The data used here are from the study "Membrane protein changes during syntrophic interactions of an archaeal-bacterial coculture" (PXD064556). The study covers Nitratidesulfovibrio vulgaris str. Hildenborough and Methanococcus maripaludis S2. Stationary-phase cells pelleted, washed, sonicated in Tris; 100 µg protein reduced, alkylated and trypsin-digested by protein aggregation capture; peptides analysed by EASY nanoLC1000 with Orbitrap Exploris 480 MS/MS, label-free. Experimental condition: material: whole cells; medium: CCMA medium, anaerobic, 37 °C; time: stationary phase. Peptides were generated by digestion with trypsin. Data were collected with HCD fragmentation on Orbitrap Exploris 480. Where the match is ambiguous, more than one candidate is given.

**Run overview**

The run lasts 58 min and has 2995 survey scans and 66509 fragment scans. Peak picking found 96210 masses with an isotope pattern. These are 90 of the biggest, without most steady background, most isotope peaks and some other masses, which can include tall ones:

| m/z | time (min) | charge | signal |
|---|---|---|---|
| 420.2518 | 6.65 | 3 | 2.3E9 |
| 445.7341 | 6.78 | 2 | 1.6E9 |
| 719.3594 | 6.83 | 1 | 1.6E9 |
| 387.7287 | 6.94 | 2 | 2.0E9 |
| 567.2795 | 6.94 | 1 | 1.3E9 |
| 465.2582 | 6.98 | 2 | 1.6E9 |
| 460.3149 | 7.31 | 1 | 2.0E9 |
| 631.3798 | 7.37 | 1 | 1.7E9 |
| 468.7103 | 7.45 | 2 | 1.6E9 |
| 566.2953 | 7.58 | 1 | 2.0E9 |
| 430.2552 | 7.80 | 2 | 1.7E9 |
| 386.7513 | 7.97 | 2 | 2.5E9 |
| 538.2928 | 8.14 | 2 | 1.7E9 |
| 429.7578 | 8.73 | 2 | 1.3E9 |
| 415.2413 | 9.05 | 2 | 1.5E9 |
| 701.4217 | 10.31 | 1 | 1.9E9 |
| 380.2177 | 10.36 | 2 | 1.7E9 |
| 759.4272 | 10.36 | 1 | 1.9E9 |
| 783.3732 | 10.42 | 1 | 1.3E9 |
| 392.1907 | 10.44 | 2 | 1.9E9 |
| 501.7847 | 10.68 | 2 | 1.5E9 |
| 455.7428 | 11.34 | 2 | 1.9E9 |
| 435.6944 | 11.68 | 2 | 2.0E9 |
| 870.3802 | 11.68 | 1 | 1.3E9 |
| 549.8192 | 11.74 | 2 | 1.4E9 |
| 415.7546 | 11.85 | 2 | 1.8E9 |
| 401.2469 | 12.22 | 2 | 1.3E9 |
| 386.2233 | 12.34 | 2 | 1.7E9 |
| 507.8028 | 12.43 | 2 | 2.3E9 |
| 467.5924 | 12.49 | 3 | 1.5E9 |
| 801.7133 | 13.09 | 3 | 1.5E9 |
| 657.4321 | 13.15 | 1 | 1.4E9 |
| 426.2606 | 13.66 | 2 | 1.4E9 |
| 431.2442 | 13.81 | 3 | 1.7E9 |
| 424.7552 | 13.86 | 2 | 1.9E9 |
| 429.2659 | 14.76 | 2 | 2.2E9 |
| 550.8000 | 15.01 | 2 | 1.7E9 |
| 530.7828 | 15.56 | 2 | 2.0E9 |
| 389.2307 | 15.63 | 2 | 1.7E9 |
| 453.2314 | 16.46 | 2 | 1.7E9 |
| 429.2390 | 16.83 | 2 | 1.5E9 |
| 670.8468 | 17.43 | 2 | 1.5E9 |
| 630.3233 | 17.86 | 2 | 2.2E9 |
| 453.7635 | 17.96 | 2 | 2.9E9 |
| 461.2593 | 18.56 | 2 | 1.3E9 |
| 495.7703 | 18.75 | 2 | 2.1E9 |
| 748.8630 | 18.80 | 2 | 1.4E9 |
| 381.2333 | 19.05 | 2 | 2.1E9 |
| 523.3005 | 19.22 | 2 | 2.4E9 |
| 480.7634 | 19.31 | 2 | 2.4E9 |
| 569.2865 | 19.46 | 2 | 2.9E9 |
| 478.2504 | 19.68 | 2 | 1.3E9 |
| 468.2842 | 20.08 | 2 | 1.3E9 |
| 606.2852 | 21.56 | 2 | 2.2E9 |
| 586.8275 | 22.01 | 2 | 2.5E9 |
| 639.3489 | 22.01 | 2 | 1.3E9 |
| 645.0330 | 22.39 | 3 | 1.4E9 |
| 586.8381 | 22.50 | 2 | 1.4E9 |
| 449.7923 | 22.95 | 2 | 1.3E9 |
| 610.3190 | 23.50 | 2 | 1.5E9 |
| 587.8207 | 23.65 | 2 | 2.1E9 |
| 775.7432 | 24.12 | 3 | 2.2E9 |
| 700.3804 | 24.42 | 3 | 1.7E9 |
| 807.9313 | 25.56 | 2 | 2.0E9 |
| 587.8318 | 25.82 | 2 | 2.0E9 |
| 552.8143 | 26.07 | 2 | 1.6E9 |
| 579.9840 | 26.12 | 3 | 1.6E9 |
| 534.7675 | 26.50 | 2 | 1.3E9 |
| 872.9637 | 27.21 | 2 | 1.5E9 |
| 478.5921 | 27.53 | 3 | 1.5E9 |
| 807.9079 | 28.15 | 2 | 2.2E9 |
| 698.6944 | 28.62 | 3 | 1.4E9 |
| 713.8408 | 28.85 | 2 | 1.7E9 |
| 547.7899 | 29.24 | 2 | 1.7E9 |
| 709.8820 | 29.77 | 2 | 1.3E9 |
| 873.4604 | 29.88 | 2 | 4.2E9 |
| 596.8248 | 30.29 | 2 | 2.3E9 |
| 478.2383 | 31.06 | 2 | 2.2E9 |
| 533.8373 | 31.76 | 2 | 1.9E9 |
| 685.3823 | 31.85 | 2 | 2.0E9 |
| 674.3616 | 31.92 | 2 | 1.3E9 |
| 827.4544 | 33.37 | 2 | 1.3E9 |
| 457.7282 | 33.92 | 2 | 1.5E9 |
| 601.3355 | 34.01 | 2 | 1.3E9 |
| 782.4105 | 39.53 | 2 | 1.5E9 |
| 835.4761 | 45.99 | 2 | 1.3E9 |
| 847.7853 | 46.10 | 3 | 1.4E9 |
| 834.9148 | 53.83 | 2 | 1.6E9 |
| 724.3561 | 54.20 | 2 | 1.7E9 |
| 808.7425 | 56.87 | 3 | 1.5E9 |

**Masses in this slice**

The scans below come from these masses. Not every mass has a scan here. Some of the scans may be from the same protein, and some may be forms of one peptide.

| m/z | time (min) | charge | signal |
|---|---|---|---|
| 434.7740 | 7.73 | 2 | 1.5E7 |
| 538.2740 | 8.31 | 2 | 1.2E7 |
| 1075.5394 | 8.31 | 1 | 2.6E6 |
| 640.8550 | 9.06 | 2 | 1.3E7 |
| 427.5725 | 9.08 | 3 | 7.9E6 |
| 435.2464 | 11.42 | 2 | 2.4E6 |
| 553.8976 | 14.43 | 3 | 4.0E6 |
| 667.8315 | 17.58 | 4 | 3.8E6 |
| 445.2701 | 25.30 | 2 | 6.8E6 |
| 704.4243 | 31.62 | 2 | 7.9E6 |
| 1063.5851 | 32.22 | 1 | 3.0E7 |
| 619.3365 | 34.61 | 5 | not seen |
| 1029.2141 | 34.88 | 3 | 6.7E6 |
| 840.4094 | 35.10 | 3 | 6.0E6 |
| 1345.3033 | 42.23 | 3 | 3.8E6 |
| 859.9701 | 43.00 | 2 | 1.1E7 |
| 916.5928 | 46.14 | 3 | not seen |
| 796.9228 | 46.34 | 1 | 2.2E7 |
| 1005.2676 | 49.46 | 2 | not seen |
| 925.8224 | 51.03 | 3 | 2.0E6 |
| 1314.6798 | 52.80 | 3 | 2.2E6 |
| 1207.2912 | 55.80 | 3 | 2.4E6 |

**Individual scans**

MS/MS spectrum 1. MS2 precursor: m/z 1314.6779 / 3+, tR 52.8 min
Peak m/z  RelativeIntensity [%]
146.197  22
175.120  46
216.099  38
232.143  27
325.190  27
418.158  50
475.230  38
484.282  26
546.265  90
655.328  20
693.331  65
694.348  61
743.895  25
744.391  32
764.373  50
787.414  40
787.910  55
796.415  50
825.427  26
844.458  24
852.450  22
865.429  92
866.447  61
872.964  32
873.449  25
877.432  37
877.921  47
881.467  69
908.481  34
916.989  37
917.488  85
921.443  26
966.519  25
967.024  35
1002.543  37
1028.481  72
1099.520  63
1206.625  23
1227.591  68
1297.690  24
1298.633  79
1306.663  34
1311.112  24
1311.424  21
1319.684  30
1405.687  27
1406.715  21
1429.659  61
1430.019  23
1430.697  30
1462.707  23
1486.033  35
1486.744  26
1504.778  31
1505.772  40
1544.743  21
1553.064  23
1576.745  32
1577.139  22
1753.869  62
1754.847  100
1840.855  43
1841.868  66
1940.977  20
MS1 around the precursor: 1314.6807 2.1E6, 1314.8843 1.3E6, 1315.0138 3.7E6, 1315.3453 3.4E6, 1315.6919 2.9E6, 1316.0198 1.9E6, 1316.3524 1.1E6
Peak identities: y1 at 175.120 | y2 at 232.143 | internal-PLN at 325.190 | y4 at 475.230 | b5 at 484.282 | y5 at 546.265 | internal-PLNMAQ at 655.328 | y6 at 693.331 | b13-H2O^2+ at 694.348 | b14-H2O^2+ at 743.895 | b14-NH3^2+ at 744.391 | y7 at 764.373 | b15-H2O^2+ at 787.414 | b15-NH3^2+ at 787.910 | b15^2+ at 796.415 | b16-NH3^2+ at 844.458 | y8 at 865.429 | b17-NH3^2+ at 872.964 | y16^2+ at 877.432 | b17^2+ at 881.467 | b18-NH3^2+ at 908.481 | b18^2+ at 916.989 | b19^2+ at 966.519 | b19^2+ M+1 at 967.024 | y9 at 1028.481 | y10 at 1099.520 | y11 at 1227.591 | y12 at 1298.633 | b13 at 1405.687 | y13 at 1429.659 | b14-H2O at 1486.744 | b14 at 1504.778 | b14 M+1 at 1505.772 | y16 at 1753.869 | y17 at 1840.855 | y17 M+1 at 1841.868
What it could be: {"ALGLEPHFPNELSVSLGAVAVSPLNMAQAYTAFANEGR": "confident"}
Protein: Penicillin-binding protein 1A (DVU_0633, Q72EE5, Nitratidesulfovibrio vulgaris)

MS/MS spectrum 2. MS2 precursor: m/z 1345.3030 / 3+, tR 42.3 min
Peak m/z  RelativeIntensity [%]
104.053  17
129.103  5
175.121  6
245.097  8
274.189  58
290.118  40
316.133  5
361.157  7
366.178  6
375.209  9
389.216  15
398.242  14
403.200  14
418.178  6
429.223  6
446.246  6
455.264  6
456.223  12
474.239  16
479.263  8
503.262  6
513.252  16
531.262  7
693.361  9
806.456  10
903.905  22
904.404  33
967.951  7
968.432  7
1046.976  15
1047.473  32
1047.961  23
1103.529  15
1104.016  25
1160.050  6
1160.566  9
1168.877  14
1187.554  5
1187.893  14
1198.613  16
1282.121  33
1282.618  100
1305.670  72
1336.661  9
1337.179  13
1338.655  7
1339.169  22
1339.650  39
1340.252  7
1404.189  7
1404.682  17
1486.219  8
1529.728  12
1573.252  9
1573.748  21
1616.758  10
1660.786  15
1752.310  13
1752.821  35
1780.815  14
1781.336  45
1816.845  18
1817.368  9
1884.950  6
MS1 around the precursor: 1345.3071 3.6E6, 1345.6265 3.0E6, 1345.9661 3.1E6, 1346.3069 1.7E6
Peak identities: M immonium at 104.053 | y1 at 175.121 | y2 at 274.189 | b3 at 290.118 | a4 at 375.209 | y3 at 389.216 | b4 at 403.200 | a5 at 446.246 | b5-H2O at 456.223 | b5 at 474.239 | b6-H2O at 513.252 | b6 at 531.262 | y17^2+ at 903.905 | y17^2+ M+1 at 904.404 | y18^2+ at 968.432 | y20^2+ at 1047.473 | y21^2+ at 1104.016 | y22^2+ at 1160.566 | y24^2+ at 1282.618 | y25^2+ at 1339.169 | p-NH3^3+ at 1339.650 | y26^2+ at 1404.682 | y27^2+ at 1486.219 | y28^2+ at 1529.728 | y29^2+ at 1573.252 | y29^2+ M+1 at 1573.748 | y30^2+ at 1616.758 | y33^2+ at 1752.310 | y33^2+ M+1 at 1752.821 | y34^2+ at 1780.815
What it could be: {"TGMLAGPSSSSSYMLPFILGTQ(+0.98)PSATSGEAMERGEDDVR": "likely"}
Protein: Penicillin-binding protein 1A (DVU_0633, Q72EE5, Nitratidesulfovibrio vulgaris), if the peptide is right

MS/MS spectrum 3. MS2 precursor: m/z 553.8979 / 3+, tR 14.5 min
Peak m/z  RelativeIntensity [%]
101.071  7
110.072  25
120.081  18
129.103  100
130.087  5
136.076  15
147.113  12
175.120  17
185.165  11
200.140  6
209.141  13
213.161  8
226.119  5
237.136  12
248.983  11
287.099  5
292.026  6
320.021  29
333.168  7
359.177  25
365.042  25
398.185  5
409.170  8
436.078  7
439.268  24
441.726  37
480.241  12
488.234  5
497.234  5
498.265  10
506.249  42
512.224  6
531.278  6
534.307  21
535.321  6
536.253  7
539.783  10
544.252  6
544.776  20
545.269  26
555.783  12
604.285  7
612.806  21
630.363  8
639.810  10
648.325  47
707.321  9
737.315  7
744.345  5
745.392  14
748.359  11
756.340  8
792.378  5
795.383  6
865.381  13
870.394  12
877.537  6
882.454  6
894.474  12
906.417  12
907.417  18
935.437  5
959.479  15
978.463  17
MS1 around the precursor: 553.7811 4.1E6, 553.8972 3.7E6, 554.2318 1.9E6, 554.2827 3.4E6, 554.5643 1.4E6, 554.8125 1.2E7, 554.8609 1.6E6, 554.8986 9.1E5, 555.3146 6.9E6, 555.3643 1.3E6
Peak identities: no ion series assigned
What it could be: unidentified

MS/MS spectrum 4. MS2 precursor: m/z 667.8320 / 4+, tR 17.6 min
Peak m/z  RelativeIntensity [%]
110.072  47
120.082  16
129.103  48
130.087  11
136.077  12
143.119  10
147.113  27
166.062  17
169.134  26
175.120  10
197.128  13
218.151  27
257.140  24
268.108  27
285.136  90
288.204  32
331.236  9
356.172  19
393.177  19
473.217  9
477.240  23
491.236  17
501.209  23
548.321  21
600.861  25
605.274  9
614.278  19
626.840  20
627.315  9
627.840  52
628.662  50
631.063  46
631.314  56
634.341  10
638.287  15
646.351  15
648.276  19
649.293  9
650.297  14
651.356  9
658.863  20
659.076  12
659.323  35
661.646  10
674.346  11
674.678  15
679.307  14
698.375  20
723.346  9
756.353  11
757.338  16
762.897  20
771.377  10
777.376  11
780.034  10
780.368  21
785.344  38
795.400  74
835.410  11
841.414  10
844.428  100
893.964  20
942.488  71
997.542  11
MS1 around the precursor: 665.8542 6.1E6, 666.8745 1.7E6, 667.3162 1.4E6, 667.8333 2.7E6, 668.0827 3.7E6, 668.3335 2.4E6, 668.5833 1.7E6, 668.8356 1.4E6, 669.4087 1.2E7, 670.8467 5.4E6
Peak identities: H immonium at 110.072 | F immonium at 120.082 | y1-H2O at 129.103 | y1-NH3 at 130.087 | Y immonium at 136.077 | y1 at 147.113 | internal-PV-CO at 169.134 | internal-PV at 197.128 | y2 at 218.151 | a2 at 257.140 | b2 at 285.136 | y3 at 331.236 | b3 at 356.172 | b6^2+ at 393.177 | b8^2+ at 491.236 | internal-HAYE at 501.209 | y10^2+ at 548.321 | y17^3+ at 628.662 | y22^4+ at 631.063 | y22^4+ M+1 at 631.314 | y12^2+ at 634.341 | b5 at 648.276 | y18^3+ at 674.346 | y18^3+ M+1 at 674.678 | y13^2+ at 698.375 | b19^3+ at 756.353 | y14^2+ at 762.897 | b20^3+ at 780.034 | b20^3+ M+1 at 780.368 | b6 at 785.344 | y21^3+ at 795.400 | b22^3+ at 841.414 | y15^2+ at 844.428 | y16^2+ at 893.964 | y17^2+ at 942.488
What it could be: {"FHAYEHPVYEQGDSLREHAALAK": "confident"}
Protein: WbqC-like family protein (DVU_3011, Q726U5, Nitratidesulfovibrio vulgaris)

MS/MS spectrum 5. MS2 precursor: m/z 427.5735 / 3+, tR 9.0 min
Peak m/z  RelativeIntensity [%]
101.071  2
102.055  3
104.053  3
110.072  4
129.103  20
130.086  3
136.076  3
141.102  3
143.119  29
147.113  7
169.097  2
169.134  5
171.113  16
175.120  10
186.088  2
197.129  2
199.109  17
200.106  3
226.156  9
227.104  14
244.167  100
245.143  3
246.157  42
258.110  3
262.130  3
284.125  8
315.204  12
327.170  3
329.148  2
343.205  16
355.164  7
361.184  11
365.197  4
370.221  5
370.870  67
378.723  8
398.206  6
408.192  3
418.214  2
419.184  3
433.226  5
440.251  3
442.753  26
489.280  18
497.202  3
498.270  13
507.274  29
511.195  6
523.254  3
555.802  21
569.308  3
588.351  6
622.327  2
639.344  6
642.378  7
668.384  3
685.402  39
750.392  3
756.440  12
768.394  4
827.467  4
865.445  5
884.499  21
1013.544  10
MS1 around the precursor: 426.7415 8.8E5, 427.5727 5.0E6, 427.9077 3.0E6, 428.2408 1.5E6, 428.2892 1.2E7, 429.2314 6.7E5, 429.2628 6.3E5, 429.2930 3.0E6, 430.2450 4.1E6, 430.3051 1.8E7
Peak identities: E immonium at 102.055 | internal-AP-CO at 141.102 | a2 at 143.119 | internal-AP at 169.097 | internal-PV-CO at 169.134 | b2 at 171.113 | y1 at 175.120 | internal-PV at 197.129 | internal-PE-CO at 199.109 | internal-GAA at 200.106 | internal-PE at 227.104 | y4^2+ at 245.143 | y2 at 246.157 | internal-EGA at 258.110 | internal-PEG at 284.125 | internal-EGAA at 329.148 | y6^2+ at 343.205 | internal-APEG at 355.164 | y3 at 361.184 | y11^3+ at 370.870 | y7^2+ at 378.723 | internal-PVKD at 440.251 | y9^2+ at 442.753 | y4 at 489.280 | y10-H2O^2+ at 498.270 | y10^2+ at 507.274 | internal-PEGAAP at 523.254 | y11^2+ at 555.802 | y5 at 588.351 | y6 at 685.402 | y7 at 756.440 | y9 at 884.499 | y10 at 1013.544
What it could be: {"VAPEGAAPVKDAR": "confident"}
Protein: Penicillin-binding protein 1A (DVU_0633, Q72EE5, Nitratidesulfovibrio vulgaris)

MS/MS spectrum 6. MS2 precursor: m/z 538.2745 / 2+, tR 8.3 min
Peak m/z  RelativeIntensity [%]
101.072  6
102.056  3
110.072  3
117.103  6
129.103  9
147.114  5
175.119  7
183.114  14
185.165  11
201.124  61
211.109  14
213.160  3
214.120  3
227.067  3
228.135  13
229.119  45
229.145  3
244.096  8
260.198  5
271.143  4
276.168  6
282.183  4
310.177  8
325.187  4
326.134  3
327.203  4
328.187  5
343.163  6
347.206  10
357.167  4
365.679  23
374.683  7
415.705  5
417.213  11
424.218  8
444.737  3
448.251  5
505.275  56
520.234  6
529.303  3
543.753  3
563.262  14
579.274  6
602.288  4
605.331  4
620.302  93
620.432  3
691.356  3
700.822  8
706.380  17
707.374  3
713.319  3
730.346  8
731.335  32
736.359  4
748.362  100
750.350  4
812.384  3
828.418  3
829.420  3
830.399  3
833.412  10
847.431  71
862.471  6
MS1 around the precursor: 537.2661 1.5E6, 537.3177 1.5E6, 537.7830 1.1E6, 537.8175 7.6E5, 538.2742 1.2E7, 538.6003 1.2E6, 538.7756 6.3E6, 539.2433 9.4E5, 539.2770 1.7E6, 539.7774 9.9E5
Peak identities: Q immonium at 101.072 | a1 at 102.056 | y1 at 175.119 | a2 at 201.124 | b2-H2O at 211.109 | internal-VQ at 228.135 | b2 at 229.119 | internal-QD at 244.096 | y2 at 276.168 | b3-H2O at 310.177 | internal-VVQ at 327.203 | b3 at 328.187 | internal-VQD at 343.163 | y3 at 347.206 | y7-H2O^2+ at 365.679 | y7^2+ at 374.683 | y8-NH3^2+ at 415.705 | y8^2+ at 424.218 | y4 at 448.251 | y5 at 505.275 | y6-H2O at 602.288 | y6 at 620.302 | y7-H2O at 730.346 | y7-NH3 at 731.335 | y7 at 748.362 | y8-H2O at 829.420 | y8-NH3 at 830.399 | y8 at 847.431
What it could be: {"EVVQDGTATR": "confident"}
Protein: Penicillin-binding protein 1A (DVU_0633, Q72EE5, Nitratidesulfovibrio vulgaris)
Probable co-eluting peptide: VNGVTGSAATAK (2+, m/z 538.29): y1 at 147.114 | b2 at 214.120 | b3 at 271.143 | y7 at 605.331 | y8 at 706.380 | y10 at 862.471

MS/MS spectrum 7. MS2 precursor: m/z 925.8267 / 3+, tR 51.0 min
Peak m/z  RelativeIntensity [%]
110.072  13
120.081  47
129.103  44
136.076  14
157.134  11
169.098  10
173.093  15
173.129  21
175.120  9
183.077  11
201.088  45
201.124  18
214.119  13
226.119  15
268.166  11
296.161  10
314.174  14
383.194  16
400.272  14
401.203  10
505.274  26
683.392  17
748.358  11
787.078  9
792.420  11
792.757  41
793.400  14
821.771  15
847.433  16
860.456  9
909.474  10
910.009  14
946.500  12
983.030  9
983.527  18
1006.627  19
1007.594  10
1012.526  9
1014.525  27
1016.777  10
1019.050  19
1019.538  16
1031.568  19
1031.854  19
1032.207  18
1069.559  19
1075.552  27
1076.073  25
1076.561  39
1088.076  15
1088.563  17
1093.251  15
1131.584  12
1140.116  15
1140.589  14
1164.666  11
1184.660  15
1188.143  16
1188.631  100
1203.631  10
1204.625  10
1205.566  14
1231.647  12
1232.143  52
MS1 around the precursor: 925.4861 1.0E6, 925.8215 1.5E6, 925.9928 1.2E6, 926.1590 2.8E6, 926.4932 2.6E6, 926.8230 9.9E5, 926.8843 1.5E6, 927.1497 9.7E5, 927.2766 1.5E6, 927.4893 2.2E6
Compared with scan 6, the neutral mass is about 1699.92 Da heavier. Shared peaks include scan 6's y1, y5, y7 and y8.
Peak identities: F immonium at 120.081 | a2 at 173.093 | y1 at 175.120 | b2-H2O at 183.077 | b2 at 201.088 | b3-H2O at 296.161 | b3 at 314.174 | b4-H2O at 383.194 | b4 at 401.203 | y5 at 505.274 | y7 at 748.358 | b8-H2O at 793.400 | y8 at 847.433 | y9 at 946.500 | y18^2+ at 983.030 | y18^2+ M+1 at 983.527 | b20-H2O^2+ at 1069.559 | y10 at 1075.552 | y22^2+ at 1188.143 | y11 at 1203.631 | y11 M+1 at 1204.625 | y23^2+ at 1231.647
What it could be: {"EAISPQNAFVMASLLKEVVQDGTATR": "probable"}
Protein: Penicillin-binding protein 1A (DVU_0633, Q72EE5, Nitratidesulfovibrio vulgaris)

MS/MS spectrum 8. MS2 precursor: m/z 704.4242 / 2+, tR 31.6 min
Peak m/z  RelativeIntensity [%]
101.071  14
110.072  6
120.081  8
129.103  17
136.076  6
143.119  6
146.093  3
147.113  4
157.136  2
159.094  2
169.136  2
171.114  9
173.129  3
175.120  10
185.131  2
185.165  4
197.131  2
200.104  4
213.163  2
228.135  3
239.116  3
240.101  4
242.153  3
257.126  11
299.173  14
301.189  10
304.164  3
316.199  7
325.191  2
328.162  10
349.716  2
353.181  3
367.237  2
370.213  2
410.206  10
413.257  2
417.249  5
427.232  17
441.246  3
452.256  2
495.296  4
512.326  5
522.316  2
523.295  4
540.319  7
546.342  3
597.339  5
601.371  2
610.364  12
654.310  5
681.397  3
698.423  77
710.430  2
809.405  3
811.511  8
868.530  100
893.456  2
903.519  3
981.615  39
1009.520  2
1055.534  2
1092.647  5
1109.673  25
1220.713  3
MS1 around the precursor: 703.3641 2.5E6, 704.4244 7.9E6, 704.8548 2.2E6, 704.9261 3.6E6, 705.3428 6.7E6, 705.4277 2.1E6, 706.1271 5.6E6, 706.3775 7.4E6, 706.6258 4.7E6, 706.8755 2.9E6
Peak identities: Q immonium at 101.071 | a2 at 143.119 | internal-AI-CO at 157.136 | b2 at 171.114 | y1 at 175.120 | internal-AI at 185.131 | internal-AQ at 200.104 | internal-QI at 242.153 | internal-QQ at 257.126 | b3 at 299.173 | y2 at 304.164 | internal-AQQ at 328.162 | y6^2+ at 349.716 | internal-QQI at 370.213 | b4-NH3 at 410.206 | y3 at 417.249 | b4 at 427.232 | internal-AQQI at 441.246 | y4-H2O at 512.326 | b5-NH3 at 523.295 | b5 at 540.319 | b6 at 597.339 | y5 at 601.371 | y11-H2O^2+ at 610.364 | y6-NH3 at 681.397 | y6 at 698.423 | b7 at 710.430 | y7 at 811.511 | y8 at 868.530 | y9 at 981.615 | y10-NH3 at 1092.647 | y10 at 1109.673 | y11-NH3 at 1220.713
What it could be: {"VAQQIGIPAIIER": "confident"}
Protein: Penicillin-binding protein 1A (DVU_0633, Q72EE5, Nitratidesulfovibrio vulgaris)

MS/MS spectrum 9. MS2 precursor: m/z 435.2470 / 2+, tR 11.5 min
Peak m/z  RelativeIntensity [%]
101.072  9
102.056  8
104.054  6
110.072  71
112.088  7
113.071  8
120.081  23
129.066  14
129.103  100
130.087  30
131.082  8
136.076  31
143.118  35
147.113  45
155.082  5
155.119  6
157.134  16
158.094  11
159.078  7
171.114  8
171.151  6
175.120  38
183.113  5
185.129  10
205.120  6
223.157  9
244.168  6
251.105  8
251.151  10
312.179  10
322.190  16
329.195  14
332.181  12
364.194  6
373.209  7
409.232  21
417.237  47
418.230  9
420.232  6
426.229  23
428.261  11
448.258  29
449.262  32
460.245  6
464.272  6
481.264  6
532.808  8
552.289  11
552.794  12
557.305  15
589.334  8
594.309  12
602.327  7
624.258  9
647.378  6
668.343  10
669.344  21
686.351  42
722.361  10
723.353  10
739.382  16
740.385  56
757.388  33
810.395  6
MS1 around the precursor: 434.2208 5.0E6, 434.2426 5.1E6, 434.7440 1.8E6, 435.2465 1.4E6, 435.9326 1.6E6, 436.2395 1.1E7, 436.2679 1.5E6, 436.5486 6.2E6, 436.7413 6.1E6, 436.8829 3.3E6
Peak identities: no ion series assigned
What it could be: not identified

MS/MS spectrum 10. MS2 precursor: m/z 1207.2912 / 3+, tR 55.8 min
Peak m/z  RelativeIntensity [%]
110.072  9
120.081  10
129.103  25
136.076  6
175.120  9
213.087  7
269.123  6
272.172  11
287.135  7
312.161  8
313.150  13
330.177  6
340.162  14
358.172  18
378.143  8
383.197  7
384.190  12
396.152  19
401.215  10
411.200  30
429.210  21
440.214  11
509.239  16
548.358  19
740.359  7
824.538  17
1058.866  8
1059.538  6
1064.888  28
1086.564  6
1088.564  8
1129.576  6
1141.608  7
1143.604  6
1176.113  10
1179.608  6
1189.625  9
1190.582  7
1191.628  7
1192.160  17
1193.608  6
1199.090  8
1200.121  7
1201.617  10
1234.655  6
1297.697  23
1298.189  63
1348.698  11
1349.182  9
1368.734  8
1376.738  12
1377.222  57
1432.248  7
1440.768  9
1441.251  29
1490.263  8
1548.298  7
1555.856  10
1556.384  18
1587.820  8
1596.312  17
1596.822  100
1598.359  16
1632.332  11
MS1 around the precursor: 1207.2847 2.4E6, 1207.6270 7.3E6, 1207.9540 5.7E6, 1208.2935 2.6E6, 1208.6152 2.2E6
Peak identities: F immonium at 120.081 | Y immonium at 136.076 | y1 at 175.120 | b4-H2O at 269.123 | b4 at 287.135 | a5 at 330.177 | b5-H2O at 340.162 | b5 at 358.172 | internal-QGTP at 384.190 | a6 at 401.215 | b6-H2O at 411.200 | b6 at 429.210 | internal-PDVQ at 440.214 | internal-FTPY at 509.239 | y4 at 548.358 | b9 at 740.359 | y22^2+ at 1191.628 | p-NH3^3+ at 1201.617 | y24^2+ at 1297.697 | y24^2+ M+1 at 1298.189 | y26^2+ at 1376.738 | y27-NH3^2+ at 1432.248 | y27^2+ at 1440.768 | y28^2+ at 1490.263 | y30-NH3^2+ at 1587.820 | y30^2+ at 1596.312
What it could be: {"AGSAAAPDVQGTPDTTGTGGARPFTPYLSVLDLLFR": "probable"}
Protein: WbqC-like family protein (DVU_3011, Q726U5, Nitratidesulfovibrio vulgaris)

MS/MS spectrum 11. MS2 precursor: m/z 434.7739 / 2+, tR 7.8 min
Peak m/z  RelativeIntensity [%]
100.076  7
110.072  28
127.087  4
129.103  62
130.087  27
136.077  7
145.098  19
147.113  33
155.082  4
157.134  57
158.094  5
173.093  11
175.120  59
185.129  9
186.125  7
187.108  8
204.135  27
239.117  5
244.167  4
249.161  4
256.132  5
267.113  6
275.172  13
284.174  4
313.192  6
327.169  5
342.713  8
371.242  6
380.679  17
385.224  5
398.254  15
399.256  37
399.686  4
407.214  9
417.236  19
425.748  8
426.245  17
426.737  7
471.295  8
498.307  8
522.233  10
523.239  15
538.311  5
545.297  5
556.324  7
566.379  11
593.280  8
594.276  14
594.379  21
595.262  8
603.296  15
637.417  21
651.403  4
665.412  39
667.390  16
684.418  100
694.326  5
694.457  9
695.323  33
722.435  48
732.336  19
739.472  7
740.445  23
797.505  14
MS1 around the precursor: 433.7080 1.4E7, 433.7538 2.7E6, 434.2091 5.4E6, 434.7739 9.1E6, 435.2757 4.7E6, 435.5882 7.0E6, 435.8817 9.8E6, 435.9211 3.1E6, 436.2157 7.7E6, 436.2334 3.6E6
Peak identities: y1-H2O at 129.103 | y1-NH3 at 130.087 | y1 at 147.113 | a2 at 157.134 | b2 at 185.129 | y2-H2O at 186.125 | y2-NH3 at 187.108 | y2 at 204.135 | y3 at 275.172 | y7^2+ at 342.713 | b4 at 398.254 | y8^2+ at 399.256 | y5 at 471.295 | a6 at 566.379 | b6 at 594.379 | a7 at 637.417 | b7 at 665.412 | y7-NH3 at 667.390 | y7 at 684.418 | b8 at 722.435 | y8 at 797.505
What it could be: {"ALGRPVAGK": "confident"}
Protein: Penicillin-binding protein 1A (DVU_0633, Q72EE5, Nitratidesulfovibrio vulgaris)

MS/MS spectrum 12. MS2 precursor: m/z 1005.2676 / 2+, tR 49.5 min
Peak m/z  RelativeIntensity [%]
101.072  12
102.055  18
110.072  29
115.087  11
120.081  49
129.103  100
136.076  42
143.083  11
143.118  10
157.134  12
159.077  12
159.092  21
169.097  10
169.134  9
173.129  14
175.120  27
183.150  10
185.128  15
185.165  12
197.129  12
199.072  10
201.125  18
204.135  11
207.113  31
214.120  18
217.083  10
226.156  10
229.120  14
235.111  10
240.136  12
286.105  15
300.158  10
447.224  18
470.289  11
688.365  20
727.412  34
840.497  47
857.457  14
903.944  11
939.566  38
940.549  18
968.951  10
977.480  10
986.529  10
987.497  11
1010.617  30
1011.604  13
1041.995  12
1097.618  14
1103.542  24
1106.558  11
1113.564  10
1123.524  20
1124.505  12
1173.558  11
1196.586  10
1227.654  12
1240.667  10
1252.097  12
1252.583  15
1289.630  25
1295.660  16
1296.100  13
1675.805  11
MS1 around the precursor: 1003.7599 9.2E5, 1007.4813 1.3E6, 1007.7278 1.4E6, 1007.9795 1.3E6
Peak identities: no ion series assigned
What it could be: none found

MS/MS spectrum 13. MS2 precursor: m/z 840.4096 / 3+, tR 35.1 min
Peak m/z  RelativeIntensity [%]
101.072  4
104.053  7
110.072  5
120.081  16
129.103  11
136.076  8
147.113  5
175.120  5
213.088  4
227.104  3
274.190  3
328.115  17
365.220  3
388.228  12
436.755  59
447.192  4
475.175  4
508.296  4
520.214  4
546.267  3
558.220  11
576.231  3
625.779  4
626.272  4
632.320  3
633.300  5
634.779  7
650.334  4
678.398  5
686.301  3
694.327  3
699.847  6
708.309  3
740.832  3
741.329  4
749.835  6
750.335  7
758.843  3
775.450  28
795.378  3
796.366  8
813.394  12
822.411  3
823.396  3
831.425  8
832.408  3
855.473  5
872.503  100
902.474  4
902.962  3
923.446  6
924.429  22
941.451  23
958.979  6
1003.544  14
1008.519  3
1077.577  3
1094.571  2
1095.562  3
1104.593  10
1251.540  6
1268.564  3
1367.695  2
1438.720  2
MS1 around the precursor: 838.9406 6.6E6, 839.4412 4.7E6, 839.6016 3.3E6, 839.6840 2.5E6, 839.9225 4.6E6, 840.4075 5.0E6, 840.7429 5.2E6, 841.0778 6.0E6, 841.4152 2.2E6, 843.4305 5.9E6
Peak identities: a1 at 101.072 | M immonium at 104.053 | H immonium at 110.072 | F immonium at 120.081 | Y immonium at 136.076 | y1 at 175.120 | internal-PD at 213.088 | internal-PDD at 328.115 | internal-PPGI at 365.220 | y7^2+ at 388.228 | y8^2+ at 436.755 | b5-NH3 at 520.214 | internal-PDDFT at 576.231 | b11-H2O^2+ at 625.779 | b11-NH3^2+ at 626.272 | b6-H2O at 632.320 | b6-NH3 at 633.300 | b11^2+ at 634.779 | b6 at 650.334 | y6 at 678.398 | b13-H2O^2+ at 749.835 | b13-NH3^2+ at 750.335 | b13^2+ at 758.843 | y7 at 775.450 | b7-H2O at 795.378 | b7-NH3 at 796.366 | b7 at 813.394 | y8-NH3 at 855.473 | y8 at 872.503 | b8-H2O at 923.446 | b8-NH3 at 924.429 | b8 at 941.451 | y9 at 1003.544 | y10 at 1104.593 | b11-NH3 at 1251.540 | b11 at 1268.564
What it could be: {"QGVDHLYQPDDFTMPPGIVYAR": "confident"}
Protein: Penicillin-binding protein 1A (DVU_0633, Q72EE5, Nitratidesulfovibrio vulgaris)

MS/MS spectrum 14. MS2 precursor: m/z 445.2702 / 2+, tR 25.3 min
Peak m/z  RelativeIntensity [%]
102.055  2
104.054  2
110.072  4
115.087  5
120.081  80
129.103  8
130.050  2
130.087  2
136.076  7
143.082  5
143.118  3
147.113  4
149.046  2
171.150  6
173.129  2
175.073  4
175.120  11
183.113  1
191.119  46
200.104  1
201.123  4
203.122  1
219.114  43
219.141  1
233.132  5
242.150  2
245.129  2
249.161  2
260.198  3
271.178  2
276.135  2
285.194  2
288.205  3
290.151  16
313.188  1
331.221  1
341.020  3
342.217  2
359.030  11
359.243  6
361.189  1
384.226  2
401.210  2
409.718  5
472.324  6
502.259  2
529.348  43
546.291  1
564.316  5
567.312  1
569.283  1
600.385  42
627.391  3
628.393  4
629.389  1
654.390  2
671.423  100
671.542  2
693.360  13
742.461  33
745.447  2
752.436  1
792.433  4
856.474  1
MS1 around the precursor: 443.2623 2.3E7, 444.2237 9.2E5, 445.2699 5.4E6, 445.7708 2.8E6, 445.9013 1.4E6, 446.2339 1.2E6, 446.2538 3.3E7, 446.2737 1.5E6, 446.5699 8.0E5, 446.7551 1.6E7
Peak identities: internal-AA-CO at 115.087 | F immonium at 120.081 | internal-AA at 143.082 | y1 at 175.120 | a2 at 191.119 | internal-AAG at 200.104 | b2 at 219.114 | internal-AGL at 242.150 | y2-NH3 at 271.178 | y2 at 288.205 | b3 at 290.151 | internal-AAGL at 313.188 | y3-NH3 at 342.217 | y3 at 359.243 | b4 at 361.189 | y4 at 472.324 | y5 at 529.348 | y6 at 600.385 | y7-NH3 at 654.390 | y7 at 671.423 | y8 at 742.461
What it could be: {"FAAAGLALR": "confident"}
Protein: WbqC-like family protein (DVU_3011, Q726U5, Nitratidesulfovibrio vulgaris)

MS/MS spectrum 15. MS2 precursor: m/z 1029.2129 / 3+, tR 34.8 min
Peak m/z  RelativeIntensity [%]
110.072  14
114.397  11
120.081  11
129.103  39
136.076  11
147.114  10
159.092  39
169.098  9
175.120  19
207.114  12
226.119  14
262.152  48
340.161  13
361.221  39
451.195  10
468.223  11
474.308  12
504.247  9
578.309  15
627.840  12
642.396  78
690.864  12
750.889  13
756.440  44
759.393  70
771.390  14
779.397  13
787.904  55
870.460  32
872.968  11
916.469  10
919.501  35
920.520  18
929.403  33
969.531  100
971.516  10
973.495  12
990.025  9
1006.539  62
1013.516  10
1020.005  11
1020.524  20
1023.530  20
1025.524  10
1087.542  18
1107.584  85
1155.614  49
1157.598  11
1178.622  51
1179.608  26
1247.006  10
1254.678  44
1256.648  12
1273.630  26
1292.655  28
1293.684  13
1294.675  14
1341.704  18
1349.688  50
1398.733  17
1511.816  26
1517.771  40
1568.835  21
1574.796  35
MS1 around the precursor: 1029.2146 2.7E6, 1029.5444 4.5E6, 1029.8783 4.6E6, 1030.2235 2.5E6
Peak identities: Y immonium at 136.076 | W immonium at 159.092 | internal-PA at 169.098 | y1 at 175.120 | internal-GPA at 226.119 | y2 at 262.152 | internal-PAGN at 340.161 | y3 at 361.221 | y4 at 474.308 | b10^2+ at 578.309 | b11^2+ at 627.840 | y6 at 642.396 | b13-H2O^2+ at 690.864 | y7 at 756.440 | y15^2+ at 759.393 | b7 at 771.390 | y16-NH3^2+ at 779.397 | y16^2+ at 787.904 | b8 at 870.460 | y19^2+ at 916.469 | y8 at 919.501 | b9 at 969.531 | b20^2+ at 990.025 | y9 at 1006.539 | p-NH3^3+ at 1023.530 | y10 at 1107.584 | b10 at 1155.614 | y11 at 1178.622 | b11 at 1254.678 | y12 at 1292.655 | b12 at 1341.704 | y13 at 1349.688 | b13 at 1398.733 | b14 at 1511.816 | y15 at 1517.771 | b15 at 1568.835 | y16 at 1574.796
What it could be: {"KVLEEGDVVWVSGLGPAGNATSYNPALVSR": "confident"}
Protein: Penicillin-binding protein 1A (DVU_0633, Q72EE5, Nitratidesulfovibrio vulgaris)

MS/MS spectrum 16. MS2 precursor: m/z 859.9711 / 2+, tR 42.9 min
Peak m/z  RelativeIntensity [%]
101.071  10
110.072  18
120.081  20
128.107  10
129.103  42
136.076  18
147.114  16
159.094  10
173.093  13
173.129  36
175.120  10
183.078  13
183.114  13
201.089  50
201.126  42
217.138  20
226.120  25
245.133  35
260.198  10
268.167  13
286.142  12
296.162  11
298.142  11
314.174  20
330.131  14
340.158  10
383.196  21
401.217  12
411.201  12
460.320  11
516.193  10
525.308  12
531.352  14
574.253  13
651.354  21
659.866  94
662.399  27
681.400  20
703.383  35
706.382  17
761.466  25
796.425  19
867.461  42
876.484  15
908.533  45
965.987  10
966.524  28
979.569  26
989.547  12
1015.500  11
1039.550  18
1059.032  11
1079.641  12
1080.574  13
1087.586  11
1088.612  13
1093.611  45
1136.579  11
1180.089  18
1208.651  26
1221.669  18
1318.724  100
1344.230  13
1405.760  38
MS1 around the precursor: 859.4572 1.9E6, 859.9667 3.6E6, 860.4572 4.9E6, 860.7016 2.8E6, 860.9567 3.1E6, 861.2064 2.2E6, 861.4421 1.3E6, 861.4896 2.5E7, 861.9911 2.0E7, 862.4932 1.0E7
Relative to scan 7, this peptide measures about 1056.53 Da lighter. Shared peaks include scan 7's b2 and b3. Moved by the same mass, divided by the ion's charge: that scan's y22^2+ to 659.866 (y12^2+ here), y23^2+ to 703.383 (y13^2+ here).
Peak identities: Q immonium at 101.071 | F immonium at 120.081 | y1-H2O at 129.103 | y1 at 147.114 | a2 at 173.093 | b2-H2O at 183.078 | b2 at 201.089 | internal-PQ at 226.120 | y2 at 260.198 | b3-H2O at 296.162 | b3 at 314.174 | b4-H2O at 383.196 | internal-PQNA at 411.201 | y4 at 460.320 | y5 at 531.352 | y12-NH3^2+ at 651.354 | y12^2+ at 659.866 | y6 at 662.399 | y13^2+ at 703.383 | y7 at 761.466 | y8 at 908.533 | y9 at 979.569 | y10 at 1093.611 | y11 at 1221.669 | y12 at 1318.724 | y13 at 1405.760
What it could be: {"EAISPQNAFVMASLLK": "confident"}
Protein: Penicillin-binding protein 1A (DVU_0633, Q72EE5, Nitratidesulfovibrio vulgaris)
Probable co-eluting peptide: VTVGSVAHPMEEKHWIEWIELVADGVSYKK (4+, m/z 860.20): b2 at 201.126 | y4 at 525.308 | y6 at 681.400 | y7 at 796.425 | y8 at 867.461 | y9 at 966.524 | y11 at 1208.651

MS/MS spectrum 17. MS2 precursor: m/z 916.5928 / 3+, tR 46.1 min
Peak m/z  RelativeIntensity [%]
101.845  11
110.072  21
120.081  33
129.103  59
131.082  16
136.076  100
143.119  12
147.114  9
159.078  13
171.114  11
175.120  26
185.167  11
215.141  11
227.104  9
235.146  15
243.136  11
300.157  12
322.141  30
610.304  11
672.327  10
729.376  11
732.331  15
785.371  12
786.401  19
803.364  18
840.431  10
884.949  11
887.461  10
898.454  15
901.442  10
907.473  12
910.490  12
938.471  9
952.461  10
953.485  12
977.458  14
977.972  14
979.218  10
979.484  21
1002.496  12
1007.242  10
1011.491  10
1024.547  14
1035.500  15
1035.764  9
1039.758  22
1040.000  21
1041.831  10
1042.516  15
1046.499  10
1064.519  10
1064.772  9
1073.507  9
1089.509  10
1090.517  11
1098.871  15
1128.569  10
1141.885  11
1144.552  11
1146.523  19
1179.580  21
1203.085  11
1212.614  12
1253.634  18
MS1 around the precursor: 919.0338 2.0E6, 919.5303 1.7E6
Peak identities: no ion series assigned
What it could be: no confident match

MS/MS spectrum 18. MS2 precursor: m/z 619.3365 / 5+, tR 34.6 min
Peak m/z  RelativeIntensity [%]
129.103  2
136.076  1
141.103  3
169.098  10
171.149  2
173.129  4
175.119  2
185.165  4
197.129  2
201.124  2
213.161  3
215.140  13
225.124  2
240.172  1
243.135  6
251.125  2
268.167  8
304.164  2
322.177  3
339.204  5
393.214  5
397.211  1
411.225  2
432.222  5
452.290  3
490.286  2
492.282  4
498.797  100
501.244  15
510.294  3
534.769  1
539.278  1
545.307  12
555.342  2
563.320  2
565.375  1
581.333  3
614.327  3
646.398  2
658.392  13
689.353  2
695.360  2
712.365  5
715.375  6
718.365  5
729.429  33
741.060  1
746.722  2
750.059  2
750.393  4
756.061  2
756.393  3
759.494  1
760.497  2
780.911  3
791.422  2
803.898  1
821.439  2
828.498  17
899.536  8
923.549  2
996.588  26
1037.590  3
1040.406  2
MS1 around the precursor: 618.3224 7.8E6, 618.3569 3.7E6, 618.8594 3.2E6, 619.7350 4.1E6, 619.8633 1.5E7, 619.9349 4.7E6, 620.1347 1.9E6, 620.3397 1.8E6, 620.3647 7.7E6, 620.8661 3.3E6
Peak identities: no ion series assigned
What it could be: unassigned
Seems to contain ions of: ELPAVAILQER (2+, m/z 619.86): y1 at 175.119 | b2 at 243.135 | y2 at 304.164 | b4 at 411.225 | y3 at 432.222 | b5 at 510.294 | y4 at 545.307 | b6 at 581.333 | y5 at 658.392 | y6 at 729.429 | y7 at 828.498 | y8 at 899.536 | y9 at 996.588

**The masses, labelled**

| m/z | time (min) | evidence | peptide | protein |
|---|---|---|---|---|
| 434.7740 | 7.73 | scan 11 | ALGRPVAGK | Penicillin-binding protein 1A (Q72EE5) |
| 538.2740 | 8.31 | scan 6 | EVVQDGTATR | Penicillin-binding protein 1A (Q72EE5) |
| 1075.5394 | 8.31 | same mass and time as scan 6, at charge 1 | EVVQDGTATR | Penicillin-binding protein 1A (Q72EE5) |
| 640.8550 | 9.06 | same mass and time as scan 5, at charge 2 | VAPEGAAPVKDAR | Penicillin-binding protein 1A (Q72EE5) |
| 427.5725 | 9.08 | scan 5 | VAPEGAAPVKDAR | Penicillin-binding protein 1A (Q72EE5) |
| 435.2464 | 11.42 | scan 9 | not assigned | - |
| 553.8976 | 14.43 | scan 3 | not assigned | - |
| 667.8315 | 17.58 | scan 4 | FHAYEHPVYEQGDSLREHAALAK | WbqC-like family protein (Q726U5) |
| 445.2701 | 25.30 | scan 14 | FAAAGLALR | WbqC-like family protein (Q726U5) |
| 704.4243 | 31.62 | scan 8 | VAQQIGIPAIIER | Penicillin-binding protein 1A (Q72EE5) |
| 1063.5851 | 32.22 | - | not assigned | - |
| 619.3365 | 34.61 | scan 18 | not assigned | - |
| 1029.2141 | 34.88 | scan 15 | KVLEEGDVVWVSGLGPAGNATSYNPALVSR | Penicillin-binding protein 1A (Q72EE5) |
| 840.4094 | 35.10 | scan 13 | QGVDHLYQPDDFTMPPGIVYAR | Penicillin-binding protein 1A (Q72EE5) |
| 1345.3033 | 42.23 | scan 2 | TGMLAGPSSSSSYMLPFILGTQ(+0.98)PSATSGEAMERGEDDVR (uncertain) | Penicillin-binding protein 1A (Q72EE5), if the peptide is right |
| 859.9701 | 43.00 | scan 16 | EAISPQNAFVMASLLK | Penicillin-binding protein 1A (Q72EE5) |
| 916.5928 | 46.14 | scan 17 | not assigned | - |
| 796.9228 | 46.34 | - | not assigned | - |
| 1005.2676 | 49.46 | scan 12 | not assigned | - |
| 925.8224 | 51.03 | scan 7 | EAISPQNAFVMASLLKEVVQDGTATR | Penicillin-binding protein 1A (Q72EE5) |
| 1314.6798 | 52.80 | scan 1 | ALGLEPHFPNELSVSLGAVAVSPLNMAQAYTAFANEGR | Penicillin-binding protein 1A (Q72EE5) |
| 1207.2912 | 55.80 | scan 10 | AGSAAAPDVQGTPDTTGTGGARPFTPYLSVLDLLFR | WbqC-like family protein (Q726U5) |

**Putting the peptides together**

- Scans 1, 5, 6, 7, 8, 11, 13, 15 and 16: 9 peptides of Penicillin-binding protein 1A (DVU_0633, Q72EE5, Nitratidesulfovibrio vulgaris). These scans cover residues 403-445, 566-578, 581-618, 645-670, 673-681 and 733-754 of its 807 residues. Scan 2 may belong here too.
- Scans 4, 10 and 14: 3 peptides of WbqC-like family protein (DVU_3011, Q726U5, Nitratidesulfovibrio vulgaris). These scans cover residues 180-247 of its 264 residues.